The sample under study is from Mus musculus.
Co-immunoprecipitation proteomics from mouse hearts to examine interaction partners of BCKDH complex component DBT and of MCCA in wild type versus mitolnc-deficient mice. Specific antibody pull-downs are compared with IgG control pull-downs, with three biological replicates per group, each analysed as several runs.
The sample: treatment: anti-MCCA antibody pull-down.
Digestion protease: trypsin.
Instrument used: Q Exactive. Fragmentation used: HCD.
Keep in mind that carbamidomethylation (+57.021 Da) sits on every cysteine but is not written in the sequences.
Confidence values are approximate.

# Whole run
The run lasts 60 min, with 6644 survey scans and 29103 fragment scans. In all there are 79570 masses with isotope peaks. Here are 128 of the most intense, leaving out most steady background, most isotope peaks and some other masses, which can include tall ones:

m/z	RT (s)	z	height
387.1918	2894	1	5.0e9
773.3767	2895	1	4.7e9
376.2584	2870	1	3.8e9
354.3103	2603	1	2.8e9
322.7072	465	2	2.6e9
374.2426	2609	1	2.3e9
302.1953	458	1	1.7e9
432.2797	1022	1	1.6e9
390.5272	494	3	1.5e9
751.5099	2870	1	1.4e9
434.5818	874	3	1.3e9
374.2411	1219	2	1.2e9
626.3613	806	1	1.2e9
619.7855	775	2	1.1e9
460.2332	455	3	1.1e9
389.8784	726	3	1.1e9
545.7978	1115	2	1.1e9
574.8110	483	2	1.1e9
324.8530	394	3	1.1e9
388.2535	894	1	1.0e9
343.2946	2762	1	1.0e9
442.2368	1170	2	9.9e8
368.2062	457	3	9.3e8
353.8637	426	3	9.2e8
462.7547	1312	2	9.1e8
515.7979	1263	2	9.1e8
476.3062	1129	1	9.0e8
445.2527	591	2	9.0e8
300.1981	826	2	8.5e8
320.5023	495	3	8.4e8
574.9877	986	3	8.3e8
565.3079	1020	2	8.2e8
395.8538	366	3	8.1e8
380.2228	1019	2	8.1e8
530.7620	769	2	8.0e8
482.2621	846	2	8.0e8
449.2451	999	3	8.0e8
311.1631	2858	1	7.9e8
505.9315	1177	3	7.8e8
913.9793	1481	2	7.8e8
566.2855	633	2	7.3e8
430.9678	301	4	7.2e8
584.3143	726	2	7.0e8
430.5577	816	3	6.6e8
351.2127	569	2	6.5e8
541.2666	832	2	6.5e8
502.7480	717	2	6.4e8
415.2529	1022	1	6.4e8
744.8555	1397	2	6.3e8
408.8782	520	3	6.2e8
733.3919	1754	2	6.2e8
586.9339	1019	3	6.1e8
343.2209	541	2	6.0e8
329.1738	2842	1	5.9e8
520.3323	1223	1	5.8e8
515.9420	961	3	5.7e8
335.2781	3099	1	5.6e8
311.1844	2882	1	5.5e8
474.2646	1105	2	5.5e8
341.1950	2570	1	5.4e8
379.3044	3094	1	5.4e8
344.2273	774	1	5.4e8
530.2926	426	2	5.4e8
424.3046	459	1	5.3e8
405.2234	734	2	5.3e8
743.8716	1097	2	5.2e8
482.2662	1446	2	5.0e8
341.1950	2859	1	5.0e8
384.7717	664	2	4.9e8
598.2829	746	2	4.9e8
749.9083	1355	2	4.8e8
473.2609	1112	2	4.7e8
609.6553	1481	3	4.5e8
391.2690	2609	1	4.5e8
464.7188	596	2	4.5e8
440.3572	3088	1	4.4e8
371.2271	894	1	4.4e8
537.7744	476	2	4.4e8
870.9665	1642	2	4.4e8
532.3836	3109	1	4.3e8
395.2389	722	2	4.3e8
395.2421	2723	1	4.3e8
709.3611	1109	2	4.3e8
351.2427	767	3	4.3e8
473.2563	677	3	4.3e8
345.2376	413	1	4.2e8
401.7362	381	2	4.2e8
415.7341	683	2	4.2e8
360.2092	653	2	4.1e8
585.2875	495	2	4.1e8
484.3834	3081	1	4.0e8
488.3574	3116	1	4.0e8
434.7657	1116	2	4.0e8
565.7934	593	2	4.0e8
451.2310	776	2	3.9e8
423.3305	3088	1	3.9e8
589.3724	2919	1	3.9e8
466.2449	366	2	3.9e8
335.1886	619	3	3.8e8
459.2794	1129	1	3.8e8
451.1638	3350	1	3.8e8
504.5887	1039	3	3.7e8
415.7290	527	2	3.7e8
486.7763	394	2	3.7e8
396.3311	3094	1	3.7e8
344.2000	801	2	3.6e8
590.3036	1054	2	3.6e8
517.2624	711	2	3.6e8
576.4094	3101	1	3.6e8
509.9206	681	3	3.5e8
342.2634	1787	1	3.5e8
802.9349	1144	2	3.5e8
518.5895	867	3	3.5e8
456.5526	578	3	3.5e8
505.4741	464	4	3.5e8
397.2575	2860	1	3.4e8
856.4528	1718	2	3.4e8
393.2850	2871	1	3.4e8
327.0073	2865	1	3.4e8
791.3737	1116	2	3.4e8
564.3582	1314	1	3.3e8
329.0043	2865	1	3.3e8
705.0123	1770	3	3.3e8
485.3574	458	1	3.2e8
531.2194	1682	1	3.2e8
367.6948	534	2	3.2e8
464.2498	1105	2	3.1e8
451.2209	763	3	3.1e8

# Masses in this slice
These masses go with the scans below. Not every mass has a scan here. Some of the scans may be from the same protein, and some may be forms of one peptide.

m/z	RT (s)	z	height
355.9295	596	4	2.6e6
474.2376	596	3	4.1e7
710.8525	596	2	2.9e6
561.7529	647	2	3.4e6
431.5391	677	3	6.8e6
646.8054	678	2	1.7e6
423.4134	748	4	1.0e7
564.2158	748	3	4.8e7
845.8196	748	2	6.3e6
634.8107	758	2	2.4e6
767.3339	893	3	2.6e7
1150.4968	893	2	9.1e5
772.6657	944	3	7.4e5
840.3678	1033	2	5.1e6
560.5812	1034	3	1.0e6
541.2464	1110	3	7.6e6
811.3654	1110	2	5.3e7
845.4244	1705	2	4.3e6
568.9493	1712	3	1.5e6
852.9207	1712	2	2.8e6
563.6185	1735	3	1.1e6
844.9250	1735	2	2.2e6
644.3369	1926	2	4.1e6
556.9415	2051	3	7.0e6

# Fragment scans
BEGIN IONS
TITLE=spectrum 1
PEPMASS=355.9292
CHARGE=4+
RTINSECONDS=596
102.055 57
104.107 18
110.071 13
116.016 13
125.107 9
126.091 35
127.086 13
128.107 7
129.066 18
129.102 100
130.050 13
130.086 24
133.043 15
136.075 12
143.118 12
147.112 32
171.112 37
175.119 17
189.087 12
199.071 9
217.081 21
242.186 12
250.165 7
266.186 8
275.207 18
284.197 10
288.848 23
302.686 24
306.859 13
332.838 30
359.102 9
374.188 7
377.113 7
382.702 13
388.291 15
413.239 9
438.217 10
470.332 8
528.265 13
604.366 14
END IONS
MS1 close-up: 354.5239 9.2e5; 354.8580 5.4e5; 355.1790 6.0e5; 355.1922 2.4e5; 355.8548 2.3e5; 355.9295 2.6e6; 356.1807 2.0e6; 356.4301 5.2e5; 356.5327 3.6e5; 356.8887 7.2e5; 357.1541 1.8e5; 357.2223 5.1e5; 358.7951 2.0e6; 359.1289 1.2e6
First choice: (ac)-KLEDECSELKK (0.90)
Fragment annotation:
  147.112 y1
  275.207 y2
  388.291 y3
  604.366 y5
  302.686 y5 2+
  382.702 y6 2+
  171.112 b1
  284.197 b2
  413.239 b3
  528.265 b4
  129.102 y1-H2O
  130.086 y1-NH3
  250.165 y4-H2O 2+
  374.188 y6-NH3 2+
  438.217 y7-H2O 2+
  266.186 b2-H2O
  143.118 a1
  359.102 int(ECS-H2O)
  377.113 int(ECS)
  102.055 imm(E)
  133.043 imm(C(cam))

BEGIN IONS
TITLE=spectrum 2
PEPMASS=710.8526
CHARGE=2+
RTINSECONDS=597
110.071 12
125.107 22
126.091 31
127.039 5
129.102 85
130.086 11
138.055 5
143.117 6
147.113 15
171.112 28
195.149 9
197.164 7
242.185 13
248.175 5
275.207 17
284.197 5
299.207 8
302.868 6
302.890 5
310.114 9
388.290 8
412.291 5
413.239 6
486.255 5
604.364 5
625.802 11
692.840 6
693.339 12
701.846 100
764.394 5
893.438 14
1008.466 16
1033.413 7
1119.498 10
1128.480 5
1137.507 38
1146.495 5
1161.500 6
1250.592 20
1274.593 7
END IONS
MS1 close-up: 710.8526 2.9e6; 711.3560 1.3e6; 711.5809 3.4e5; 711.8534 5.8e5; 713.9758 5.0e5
Same neutral mass as scan 1, at another charge and at about the same time. Shared peaks include that scan's b1, b2, b3, y1, y2, y3 and y5.
First choice: (ac)-KLEDECSELKK (0.90)
Fragment annotation:
  147.113 y1
  275.207 y2
  388.290 y3
  604.364 y5
  764.394 y6
  893.438 y7
  1008.466 y8
  1137.507 y9
  1250.592 y10
  625.802 y10 2+
  171.112 b1
  284.197 b2
  413.239 b3
  1033.413 b8
  1146.495 b9
  1274.593 b10
  129.102 y1-H2O
  130.086 y1-NH3
  1119.498 y9-H2O
  1128.480 b9-H2O
  143.117 a1
  701.846 p-H2O 2+
  242.185 int(LK)

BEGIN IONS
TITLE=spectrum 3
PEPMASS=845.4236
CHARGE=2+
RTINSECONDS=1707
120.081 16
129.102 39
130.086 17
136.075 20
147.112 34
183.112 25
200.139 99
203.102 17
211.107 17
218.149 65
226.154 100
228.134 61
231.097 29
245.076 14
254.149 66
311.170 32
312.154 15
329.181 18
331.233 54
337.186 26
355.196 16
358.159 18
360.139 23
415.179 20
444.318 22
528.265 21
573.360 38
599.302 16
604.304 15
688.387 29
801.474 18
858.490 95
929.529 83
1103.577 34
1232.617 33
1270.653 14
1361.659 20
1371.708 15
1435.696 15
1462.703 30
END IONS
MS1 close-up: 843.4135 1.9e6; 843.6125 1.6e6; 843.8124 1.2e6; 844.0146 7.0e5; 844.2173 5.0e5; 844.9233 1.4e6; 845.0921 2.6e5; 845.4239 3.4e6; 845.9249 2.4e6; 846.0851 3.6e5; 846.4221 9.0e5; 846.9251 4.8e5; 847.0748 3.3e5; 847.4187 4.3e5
First choice: no reliable match

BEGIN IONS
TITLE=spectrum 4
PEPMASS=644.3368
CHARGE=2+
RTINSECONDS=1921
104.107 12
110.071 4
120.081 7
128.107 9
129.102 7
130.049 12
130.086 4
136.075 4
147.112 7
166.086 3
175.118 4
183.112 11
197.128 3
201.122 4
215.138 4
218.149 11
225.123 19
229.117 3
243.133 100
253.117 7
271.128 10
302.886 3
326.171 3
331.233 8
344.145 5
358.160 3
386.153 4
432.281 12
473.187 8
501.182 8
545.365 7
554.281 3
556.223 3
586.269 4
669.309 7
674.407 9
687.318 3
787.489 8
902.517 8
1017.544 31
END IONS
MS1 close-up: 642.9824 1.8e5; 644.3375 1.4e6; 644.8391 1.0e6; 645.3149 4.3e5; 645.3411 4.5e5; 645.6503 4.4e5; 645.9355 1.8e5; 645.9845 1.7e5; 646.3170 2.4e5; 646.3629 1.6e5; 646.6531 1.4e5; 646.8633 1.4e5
First choice: (ac)-DIDDLELTLAK (0.80) / other (0.20)
Fragment annotation:
  147.112 y1
  218.149 y2
  331.233 y3
  432.281 y4
  545.365 y5
  674.407 y6
  787.489 y7
  902.517 y8
  1017.544 y9
  271.128 b2
  386.153 b3
  501.182 b4
  129.102 y1-H2O
  130.086 y1-NH3
  201.122 y2-NH3
  253.117 b2-H2O
  130.049 a1
  243.133 a2
  358.160 a3
  473.187 a4
  197.128 int(LT-H2O)
  215.138 int(LT)
  229.117 int(ID)
  344.145 int(IDD)

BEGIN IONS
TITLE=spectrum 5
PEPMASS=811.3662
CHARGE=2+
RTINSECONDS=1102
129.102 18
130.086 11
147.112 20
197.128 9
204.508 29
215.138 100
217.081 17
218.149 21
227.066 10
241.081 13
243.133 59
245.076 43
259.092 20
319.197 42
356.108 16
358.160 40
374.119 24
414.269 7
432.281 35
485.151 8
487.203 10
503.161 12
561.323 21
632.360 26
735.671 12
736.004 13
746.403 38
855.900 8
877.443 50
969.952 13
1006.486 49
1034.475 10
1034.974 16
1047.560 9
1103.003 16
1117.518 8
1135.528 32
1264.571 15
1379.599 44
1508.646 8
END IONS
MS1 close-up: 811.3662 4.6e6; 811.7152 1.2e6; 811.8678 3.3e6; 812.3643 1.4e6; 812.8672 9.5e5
First choice: LEDEEEMNAELTAK (0.99)
Fragment annotation:
  147.112 y1
  218.149 y2
  319.197 y3
  432.281 y4
  561.323 y5
  632.360 y6
  746.403 y7
  877.443 y8
  1006.486 y9
  1135.528 y10
  1264.571 y11
  1379.599 y12
  1508.646 y13
  243.133 b2
  358.160 b3
  487.203 b4
  129.102 y1-H2O
  130.086 y1-NH3
  414.269 y4-H2O
  1117.518 y10-H2O
  215.138 a2
  217.081 int(ED-CO)
  227.066 int(ED-H2O)
  241.081 int(EE-H2O)
  245.076 int(ED)
  259.092 int(EE)
  356.108 int(EDE-H2O)
  374.119 int(EDE)
  503.161 int(EDEE)

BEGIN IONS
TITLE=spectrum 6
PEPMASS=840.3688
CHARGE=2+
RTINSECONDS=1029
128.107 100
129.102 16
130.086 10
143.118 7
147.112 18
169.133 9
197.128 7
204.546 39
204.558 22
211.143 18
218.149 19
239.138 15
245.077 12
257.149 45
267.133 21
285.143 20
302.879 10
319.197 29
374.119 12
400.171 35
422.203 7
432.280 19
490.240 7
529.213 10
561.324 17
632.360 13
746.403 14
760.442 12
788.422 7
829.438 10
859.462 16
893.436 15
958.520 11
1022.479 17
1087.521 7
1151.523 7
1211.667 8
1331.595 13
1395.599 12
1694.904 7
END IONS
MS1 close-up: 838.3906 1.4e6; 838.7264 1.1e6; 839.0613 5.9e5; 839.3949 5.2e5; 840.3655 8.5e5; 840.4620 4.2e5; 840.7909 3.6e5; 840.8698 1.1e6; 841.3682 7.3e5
Against scan 5, the neutral mass is about 58.01 Da heavier. Shared peaks include that scan's y1, y2, y3, y4, y5, y6 and y7.
First choice: (ac)-LEDEEEM(ox)NAELTAK (0.85) / other (0.15)
Fragment annotation:
  147.112 y1
  218.149 y2
  319.197 y3
  432.280 y4
  561.324 y5
  632.360 y6
  746.403 y7
  893.436 y8
  1022.479 y9
  1151.523 y10
  1395.599 y12
  285.143 b2
  400.171 b3
  529.213 b4
  129.102 y1-H2O
  130.086 y1-NH3
  829.438 y8-CH4SO
  1087.521 y10-CH4SO
  1331.595 y12-CH4SO
  267.133 b2-H2O
  128.107 a1
  257.149 a2
  245.077 int(ED)
  374.119 int(EDE)

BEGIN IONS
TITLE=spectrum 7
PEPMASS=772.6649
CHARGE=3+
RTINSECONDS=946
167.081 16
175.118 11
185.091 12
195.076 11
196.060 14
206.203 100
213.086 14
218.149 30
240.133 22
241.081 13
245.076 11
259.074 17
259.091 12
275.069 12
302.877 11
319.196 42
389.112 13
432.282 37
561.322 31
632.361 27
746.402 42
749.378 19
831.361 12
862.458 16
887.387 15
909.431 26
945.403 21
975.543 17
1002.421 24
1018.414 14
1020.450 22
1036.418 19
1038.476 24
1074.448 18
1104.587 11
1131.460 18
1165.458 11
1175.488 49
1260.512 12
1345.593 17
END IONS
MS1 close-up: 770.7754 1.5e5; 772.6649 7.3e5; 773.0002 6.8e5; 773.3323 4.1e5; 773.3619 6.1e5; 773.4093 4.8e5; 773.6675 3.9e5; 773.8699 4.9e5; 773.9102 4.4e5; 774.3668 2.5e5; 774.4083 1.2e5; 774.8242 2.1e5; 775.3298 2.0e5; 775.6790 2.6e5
First choice: EM(diox)TERLEDEEEM(ox)NAELTAK (0.40) / other (0.60)
Fragment annotation:
  218.149 y2
  319.196 y3
  432.282 y4
  561.322 y5
  632.361 y6
  746.402 y7
  1036.418 b8
  1165.458 b9
  275.069 b2-H2O
  1018.414 b8-H2O

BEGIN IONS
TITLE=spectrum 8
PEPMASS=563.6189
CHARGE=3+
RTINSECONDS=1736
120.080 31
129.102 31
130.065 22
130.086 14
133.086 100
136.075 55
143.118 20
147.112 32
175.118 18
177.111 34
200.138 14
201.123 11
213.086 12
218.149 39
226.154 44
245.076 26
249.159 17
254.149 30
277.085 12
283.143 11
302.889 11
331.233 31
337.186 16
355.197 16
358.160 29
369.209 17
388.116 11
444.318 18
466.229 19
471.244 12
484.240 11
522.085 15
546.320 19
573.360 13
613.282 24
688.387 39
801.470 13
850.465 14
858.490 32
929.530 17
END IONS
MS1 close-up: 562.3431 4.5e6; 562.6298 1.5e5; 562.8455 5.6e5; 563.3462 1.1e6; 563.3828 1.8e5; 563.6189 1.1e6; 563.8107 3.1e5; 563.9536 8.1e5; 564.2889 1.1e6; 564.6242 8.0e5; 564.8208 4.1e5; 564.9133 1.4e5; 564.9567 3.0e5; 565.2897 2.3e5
First choice: (+26)-NLTEEM(ox)AGLDEIIAK (0.90)
Fragment annotation:
  147.112 y1
  218.149 y2
  331.233 y3
  444.318 y4
  573.360 y5
  688.387 y6
  801.470 y7
  858.490 y8
  929.530 y9
  254.149 b2
  355.197 b3
  484.240 b4
  613.282 b5
  129.102 y1-H2O
  130.086 y1-NH3
  200.138 y2-H2O
  201.123 y2-NH3
  337.186 b3-H2O
  466.229 b4-H2O
  226.154 a2
  245.076 int(DE)
  277.085 int(EM(ox))
  358.160 int(LDE)
  471.244 int(LDEI)

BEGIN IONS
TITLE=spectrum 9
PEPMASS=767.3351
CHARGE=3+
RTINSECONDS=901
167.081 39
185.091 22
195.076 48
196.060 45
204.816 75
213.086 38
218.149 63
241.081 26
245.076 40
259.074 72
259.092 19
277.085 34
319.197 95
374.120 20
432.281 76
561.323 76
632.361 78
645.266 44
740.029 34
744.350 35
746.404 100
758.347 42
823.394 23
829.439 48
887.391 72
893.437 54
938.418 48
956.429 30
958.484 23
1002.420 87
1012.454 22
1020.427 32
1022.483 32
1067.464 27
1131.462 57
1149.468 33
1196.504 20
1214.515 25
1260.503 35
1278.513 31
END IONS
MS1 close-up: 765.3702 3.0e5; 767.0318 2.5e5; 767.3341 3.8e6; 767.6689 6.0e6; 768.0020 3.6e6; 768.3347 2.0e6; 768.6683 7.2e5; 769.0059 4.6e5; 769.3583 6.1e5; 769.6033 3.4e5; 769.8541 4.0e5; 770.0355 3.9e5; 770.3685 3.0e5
Compared with scan 6, the neutral mass is about 620.26 Da heavier. The peaks in common include scan 6's y2, y3, y4, y5, y6, y7, y8 and y9. Shifted by that mass: scan 6's b3 to 1020.427 (b8 here), b4 to 1149.468 (b9 here).
First choice: EM(ox)TERLEDEEEM(ox)NAELTAK (0.99)
Fragment annotation:
  218.149 y2
  319.197 y3
  432.281 y4
  561.323 y5
  632.361 y6
  746.404 y7
  893.437 y8
  1022.483 y9
  1012.454 y17 2+
  277.085 b2
  1020.427 b8
  1149.468 b9
  1278.513 b10
  829.439 y8-CH4SO
  958.484 y9-CH4SO
  213.086 b2-CH4SO
  259.074 b2-H2O
  645.266 b5-H2O
  758.347 b6-H2O
  887.391 b7-H2O
  956.429 b8-CH4SO
  1002.420 b8-H2O
  1131.462 b9-H2O
  1214.515 b10-CH4SO
  1260.503 b10-H2O
  241.081 int(EE-H2O)
  245.076 int(ED)
  259.092 int(EE)
  374.120 int(EDE)

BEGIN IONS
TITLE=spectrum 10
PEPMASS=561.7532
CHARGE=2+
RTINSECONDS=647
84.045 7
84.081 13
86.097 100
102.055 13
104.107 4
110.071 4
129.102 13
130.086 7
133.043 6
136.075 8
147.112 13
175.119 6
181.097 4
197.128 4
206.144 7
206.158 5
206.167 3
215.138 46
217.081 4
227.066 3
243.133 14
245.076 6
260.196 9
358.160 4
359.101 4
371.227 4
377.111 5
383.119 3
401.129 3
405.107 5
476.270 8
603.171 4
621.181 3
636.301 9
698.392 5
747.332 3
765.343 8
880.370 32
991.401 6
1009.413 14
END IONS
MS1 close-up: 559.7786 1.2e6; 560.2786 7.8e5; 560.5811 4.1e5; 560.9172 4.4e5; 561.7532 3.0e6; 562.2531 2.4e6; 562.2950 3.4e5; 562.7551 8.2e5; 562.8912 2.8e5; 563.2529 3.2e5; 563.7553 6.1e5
First choice: LEDECSELK (0.99)
Fragment annotation:
  147.112 y1
  260.196 y2
  476.270 y4
  636.301 y5
  765.343 y6
  880.370 y7
  1009.413 y8
  243.133 b2
  358.160 b3
  129.102 y1-H2O
  130.086 y1-NH3
  371.227 y3-H2O
  747.332 y6-H2O
  991.401 y8-H2O
  215.138 a2
  217.081 int(SE)
  227.066 int(ED-H2O)
  245.076 int(ED)
  359.101 int(ECS-H2O)
  377.111 int(ECS)
  405.107 int(DEC)
  84.045 imm(E-H2O)
  84.081 imm(K-NH3)
  86.097 imm(L/I)
  102.055 imm(E)
  133.043 imm(C(cam))

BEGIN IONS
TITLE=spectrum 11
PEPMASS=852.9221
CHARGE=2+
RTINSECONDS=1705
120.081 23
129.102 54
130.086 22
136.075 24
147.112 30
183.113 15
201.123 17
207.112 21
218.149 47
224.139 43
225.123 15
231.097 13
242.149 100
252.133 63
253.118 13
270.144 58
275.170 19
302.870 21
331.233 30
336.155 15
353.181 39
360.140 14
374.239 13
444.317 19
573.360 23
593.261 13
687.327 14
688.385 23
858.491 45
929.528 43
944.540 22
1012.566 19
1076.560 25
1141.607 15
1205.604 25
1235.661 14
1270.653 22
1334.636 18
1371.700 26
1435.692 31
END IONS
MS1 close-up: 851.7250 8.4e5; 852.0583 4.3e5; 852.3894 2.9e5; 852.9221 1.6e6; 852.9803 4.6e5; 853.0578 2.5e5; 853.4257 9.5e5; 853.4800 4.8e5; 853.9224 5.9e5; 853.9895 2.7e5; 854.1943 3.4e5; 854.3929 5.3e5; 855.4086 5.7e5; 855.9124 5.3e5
Relative to scan 8, the neutral mass is about 15.99 Da heavier. Shared peaks include scan 8's y1, y2, y3, y4, y5, y6, y8 and y9. Moved by the same mass: that scan's b2 to 270.144.
First choice: (ac)-NLTEEM(ox)AGLDEIIAK (0.60) / other (0.40)
Fragment annotation:
  147.112 y1
  218.149 y2
  331.233 y3
  444.317 y4
  573.360 y5
  688.385 y6
  858.491 y8
  929.528 y9
  1076.560 y10
  1205.604 y11
  1334.636 y12
  1435.692 y13
  270.144 b2
  129.102 y1-H2O
  130.086 y1-NH3
  201.123 y2-NH3
  1012.566 y10-CH4SO
  1141.607 y11-CH4SO
  1270.653 y12-CH4SO
  1371.700 y13-CH4SO
  252.133 b2-H2O
  253.118 b2-NH3
  353.181 b3-H2O
  242.149 a2
  231.097 int(TE)
  360.140 int(TEE)

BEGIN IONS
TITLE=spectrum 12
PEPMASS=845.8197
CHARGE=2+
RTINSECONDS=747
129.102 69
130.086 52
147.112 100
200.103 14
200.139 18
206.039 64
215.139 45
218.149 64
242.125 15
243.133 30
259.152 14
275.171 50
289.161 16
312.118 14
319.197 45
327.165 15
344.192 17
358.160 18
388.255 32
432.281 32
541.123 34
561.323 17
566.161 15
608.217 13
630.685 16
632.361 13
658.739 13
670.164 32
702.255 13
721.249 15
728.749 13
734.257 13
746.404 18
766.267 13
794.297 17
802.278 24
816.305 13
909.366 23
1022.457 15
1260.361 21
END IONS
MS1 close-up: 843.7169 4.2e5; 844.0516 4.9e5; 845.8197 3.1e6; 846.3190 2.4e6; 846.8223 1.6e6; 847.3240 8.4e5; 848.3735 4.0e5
Relative to scan 6, the neutral mass is about 10.90 Da heavier. The peaks in common include that scan's y1, y2, y3, y4, y5, y6 and y7.
First choice: LEDEEEM(ox)NAELTAK with an iron(III) ion in place of three protons (+52.911 Da); the site is not settled (0.90)
Fragment annotation:
  147.112 y1
  218.149 y2
  319.197 y3
  432.281 y4
  561.323 y5
  632.361 y6
  746.404 y7
  243.133 b2
  358.160 b3
  129.102 y1-H2O
  130.086 y1-NH3
  200.139 y2-H2O
  215.139 a2

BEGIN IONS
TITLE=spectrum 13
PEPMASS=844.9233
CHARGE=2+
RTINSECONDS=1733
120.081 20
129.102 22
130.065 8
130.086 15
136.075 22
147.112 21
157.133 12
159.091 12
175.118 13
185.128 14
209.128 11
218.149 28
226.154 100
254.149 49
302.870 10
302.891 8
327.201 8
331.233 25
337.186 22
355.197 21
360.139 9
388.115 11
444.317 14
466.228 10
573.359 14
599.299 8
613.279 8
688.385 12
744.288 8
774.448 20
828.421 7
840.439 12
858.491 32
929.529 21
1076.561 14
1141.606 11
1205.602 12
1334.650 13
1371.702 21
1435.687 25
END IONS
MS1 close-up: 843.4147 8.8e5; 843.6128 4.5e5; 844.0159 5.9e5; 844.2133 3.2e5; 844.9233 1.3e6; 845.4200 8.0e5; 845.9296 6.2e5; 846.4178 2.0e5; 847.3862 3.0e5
The same neutral mass as scan 8, in a different charge state and at about the same time. The peaks in common include that scan's y1, y2, y3, y4, y5, y6, y8 and y9.
First choice: (+26)-NLTEEM(ox)AGLDEIIAK (0.85) / other (0.15)
Fragment annotation:
  147.112 y1
  218.149 y2
  331.233 y3
  444.317 y4
  573.359 y5
  688.385 y6
  858.491 y8
  929.529 y9
  1076.561 y10
  1205.602 y11
  1334.650 y12
  1435.687 y13
  254.149 b2
  355.197 b3
  613.279 b5
  129.102 y1-H2O
  130.086 y1-NH3
  1141.606 y11-CH4SO
  1371.702 y13-CH4SO
  337.186 b3-H2O
  466.228 b4-H2O
  226.154 a2
  327.201 a3
  157.133 int(IA-CO)
  185.128 int(IA)
  360.139 int(TEE)

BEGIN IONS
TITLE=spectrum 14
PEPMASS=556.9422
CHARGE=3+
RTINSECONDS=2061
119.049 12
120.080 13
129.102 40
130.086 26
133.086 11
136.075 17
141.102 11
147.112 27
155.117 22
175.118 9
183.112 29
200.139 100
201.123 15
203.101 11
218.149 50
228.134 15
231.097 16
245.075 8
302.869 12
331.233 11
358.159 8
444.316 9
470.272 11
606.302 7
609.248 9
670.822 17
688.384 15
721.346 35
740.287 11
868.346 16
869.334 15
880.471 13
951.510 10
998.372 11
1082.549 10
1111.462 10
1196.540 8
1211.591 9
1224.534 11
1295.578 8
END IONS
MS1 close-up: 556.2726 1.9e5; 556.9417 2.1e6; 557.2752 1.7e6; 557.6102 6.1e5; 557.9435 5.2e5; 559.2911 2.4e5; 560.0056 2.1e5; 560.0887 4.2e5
First choice: unassigned

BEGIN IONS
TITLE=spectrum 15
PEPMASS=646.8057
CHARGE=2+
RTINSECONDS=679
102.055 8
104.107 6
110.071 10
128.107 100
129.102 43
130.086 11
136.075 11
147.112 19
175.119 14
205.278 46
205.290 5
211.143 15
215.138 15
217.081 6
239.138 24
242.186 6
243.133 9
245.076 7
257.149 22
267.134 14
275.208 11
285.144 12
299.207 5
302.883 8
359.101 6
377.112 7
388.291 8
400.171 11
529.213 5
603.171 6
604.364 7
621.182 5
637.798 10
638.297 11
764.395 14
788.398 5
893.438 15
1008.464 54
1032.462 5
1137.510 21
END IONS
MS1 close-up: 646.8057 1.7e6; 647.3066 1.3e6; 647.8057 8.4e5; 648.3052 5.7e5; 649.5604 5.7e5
Relative to scan 1, the neutral mass is about 128.09 Da lighter. Shared peaks include scan 1's y1, y2, y3 and y5. Shifted by that mass: that scan's b3 to 285.144 (b2 here), b4 to 400.171 (b3 here).
First choice: (ac)-LEDECSELKK (0.85) / other (0.15)
Fragment annotation:
  147.112 y1
  275.208 y2
  388.291 y3
  604.364 y5
  764.395 y6
  893.438 y7
  1008.464 y8
  1137.510 y9
  285.144 b2
  400.171 b3
  529.213 b4
  129.102 y1-H2O
  130.086 y1-NH3
  267.134 b2-H2O
  128.107 a1
  257.149 a2
  637.798 p-H2O 2+
  215.138 int(EL-CO)
  217.081 int(SE)
  242.186 int(LK)
  243.133 int(EL)
  245.076 int(ED)
  359.101 int(ECS-H2O)
  377.112 int(ECS)
  102.055 imm(E)
  638.297 p-H2O 2+ iso1

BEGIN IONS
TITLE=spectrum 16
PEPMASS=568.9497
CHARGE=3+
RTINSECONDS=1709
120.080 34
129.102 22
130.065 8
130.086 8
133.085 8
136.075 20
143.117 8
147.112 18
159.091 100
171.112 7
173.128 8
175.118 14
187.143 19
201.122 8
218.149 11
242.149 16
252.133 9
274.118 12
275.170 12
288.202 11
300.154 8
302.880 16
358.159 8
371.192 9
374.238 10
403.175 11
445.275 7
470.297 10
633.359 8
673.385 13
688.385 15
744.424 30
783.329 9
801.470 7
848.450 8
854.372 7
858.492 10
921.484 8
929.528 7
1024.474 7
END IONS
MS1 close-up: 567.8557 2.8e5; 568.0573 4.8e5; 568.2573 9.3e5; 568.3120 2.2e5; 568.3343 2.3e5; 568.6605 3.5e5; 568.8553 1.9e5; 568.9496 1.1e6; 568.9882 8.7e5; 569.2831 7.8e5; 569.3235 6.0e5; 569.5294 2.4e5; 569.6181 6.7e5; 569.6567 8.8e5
Relative to scan 8, this peptide measures about 15.99 Da heavier. The peaks in common include scan 8's y1, y2, y6, y7, y8 and y9. Moved by the same mass: scan 8's b3 to 371.192.
First choice: (ac)-NLTEEM(ox)AGLDEIIAK (0.85) / other (0.15)
Fragment annotation:
  147.112 y1
  218.149 y2
  688.385 y6
  801.470 y7
  858.492 y8
  929.528 y9
  371.192 b3
  129.102 y1-H2O
  130.086 y1-NH3
  201.122 y2-NH3
  252.133 b2-H2O
  242.149 a2
  358.159 int(LDE)

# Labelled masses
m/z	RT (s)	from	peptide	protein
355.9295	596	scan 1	(ac)-KLEDECSELKK	Myh6 (or a close relative)
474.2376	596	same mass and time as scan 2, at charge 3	(ac)-KLEDECSELKK	Myh6 (or a close relative)
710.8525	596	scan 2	(ac)-KLEDECSELKK	Myh6 (or a close relative)
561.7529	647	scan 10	LEDECSELK	Myh6 (or a close relative)
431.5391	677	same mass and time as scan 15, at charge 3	(ac)-LEDECSELKK	Myh6 (or a close relative)
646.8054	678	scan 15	(ac)-LEDECSELKK	Myh6 (or a close relative)
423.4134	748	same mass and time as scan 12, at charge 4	LEDEEEM(ox)NAELTAK and an iron(III) ion in place of three protons (+52.911 Da), position not fixed by the fragments	Myh6 (or a close relative)
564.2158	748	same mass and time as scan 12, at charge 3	LEDEEEM(ox)NAELTAK plus an iron(III) ion in place of three protons (+52.911 Da), site not determined	Myh6 (or a close relative)
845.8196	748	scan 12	LEDEEEM(ox)NAELTAK + an iron(III) ion in place of three protons (+52.911 Da) (site open)	Myh6 (or a close relative)
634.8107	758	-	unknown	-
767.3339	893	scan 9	EM(ox)TERLEDEEEM(ox)NAELTAK	Myh6 (or a close relative)
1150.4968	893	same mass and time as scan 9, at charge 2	EM(ox)TERLEDEEEM(ox)NAELTAK	Myh6 (or a close relative)
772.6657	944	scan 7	EM(diox)TERLEDEEEM(ox)NAELTAK (only a guess)	Myh6 (or a close relative), if the peptide is right
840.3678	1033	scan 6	(ac)-LEDEEEM(ox)NAELTAK	Myh6 (or a close relative)
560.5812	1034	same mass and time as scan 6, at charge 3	(ac)-LEDEEEM(ox)NAELTAK	Myh6 (or a close relative)
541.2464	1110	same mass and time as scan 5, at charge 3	LEDEEEMNAELTAK	Myh6 (or a close relative)
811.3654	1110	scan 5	LEDEEEMNAELTAK	Myh6 (or a close relative)
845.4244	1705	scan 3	unknown	-
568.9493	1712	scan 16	(ac)-NLTEEM(ox)AGLDEIIAK	Myh6
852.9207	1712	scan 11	(ac)-NLTEEM(ox)AGLDEIIAK (uncertain)	Myh6, if the peptide is right
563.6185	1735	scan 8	(+26)-NLTEEM(ox)AGLDEIIAK	Myh6
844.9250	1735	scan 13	(+26)-NLTEEM(ox)AGLDEIIAK	Myh6
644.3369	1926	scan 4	(ac)-DIDDLELTLAK (uncertain)	Myh6 (or a close relative), if the peptide is right
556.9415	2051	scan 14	unknown	-

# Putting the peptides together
- Scans 1, 2, 5, 6, 8, 9, 10, 12, 13, 15 and 16: 6 peptides of Myosin-6 (Myh6, Q02566). These scans cover residues 923-941, 944-954 and 979-993 of its 1938 residues. 5 of the peptides could also come from a close relative. Scans 4, 7 and 11 may belong here too.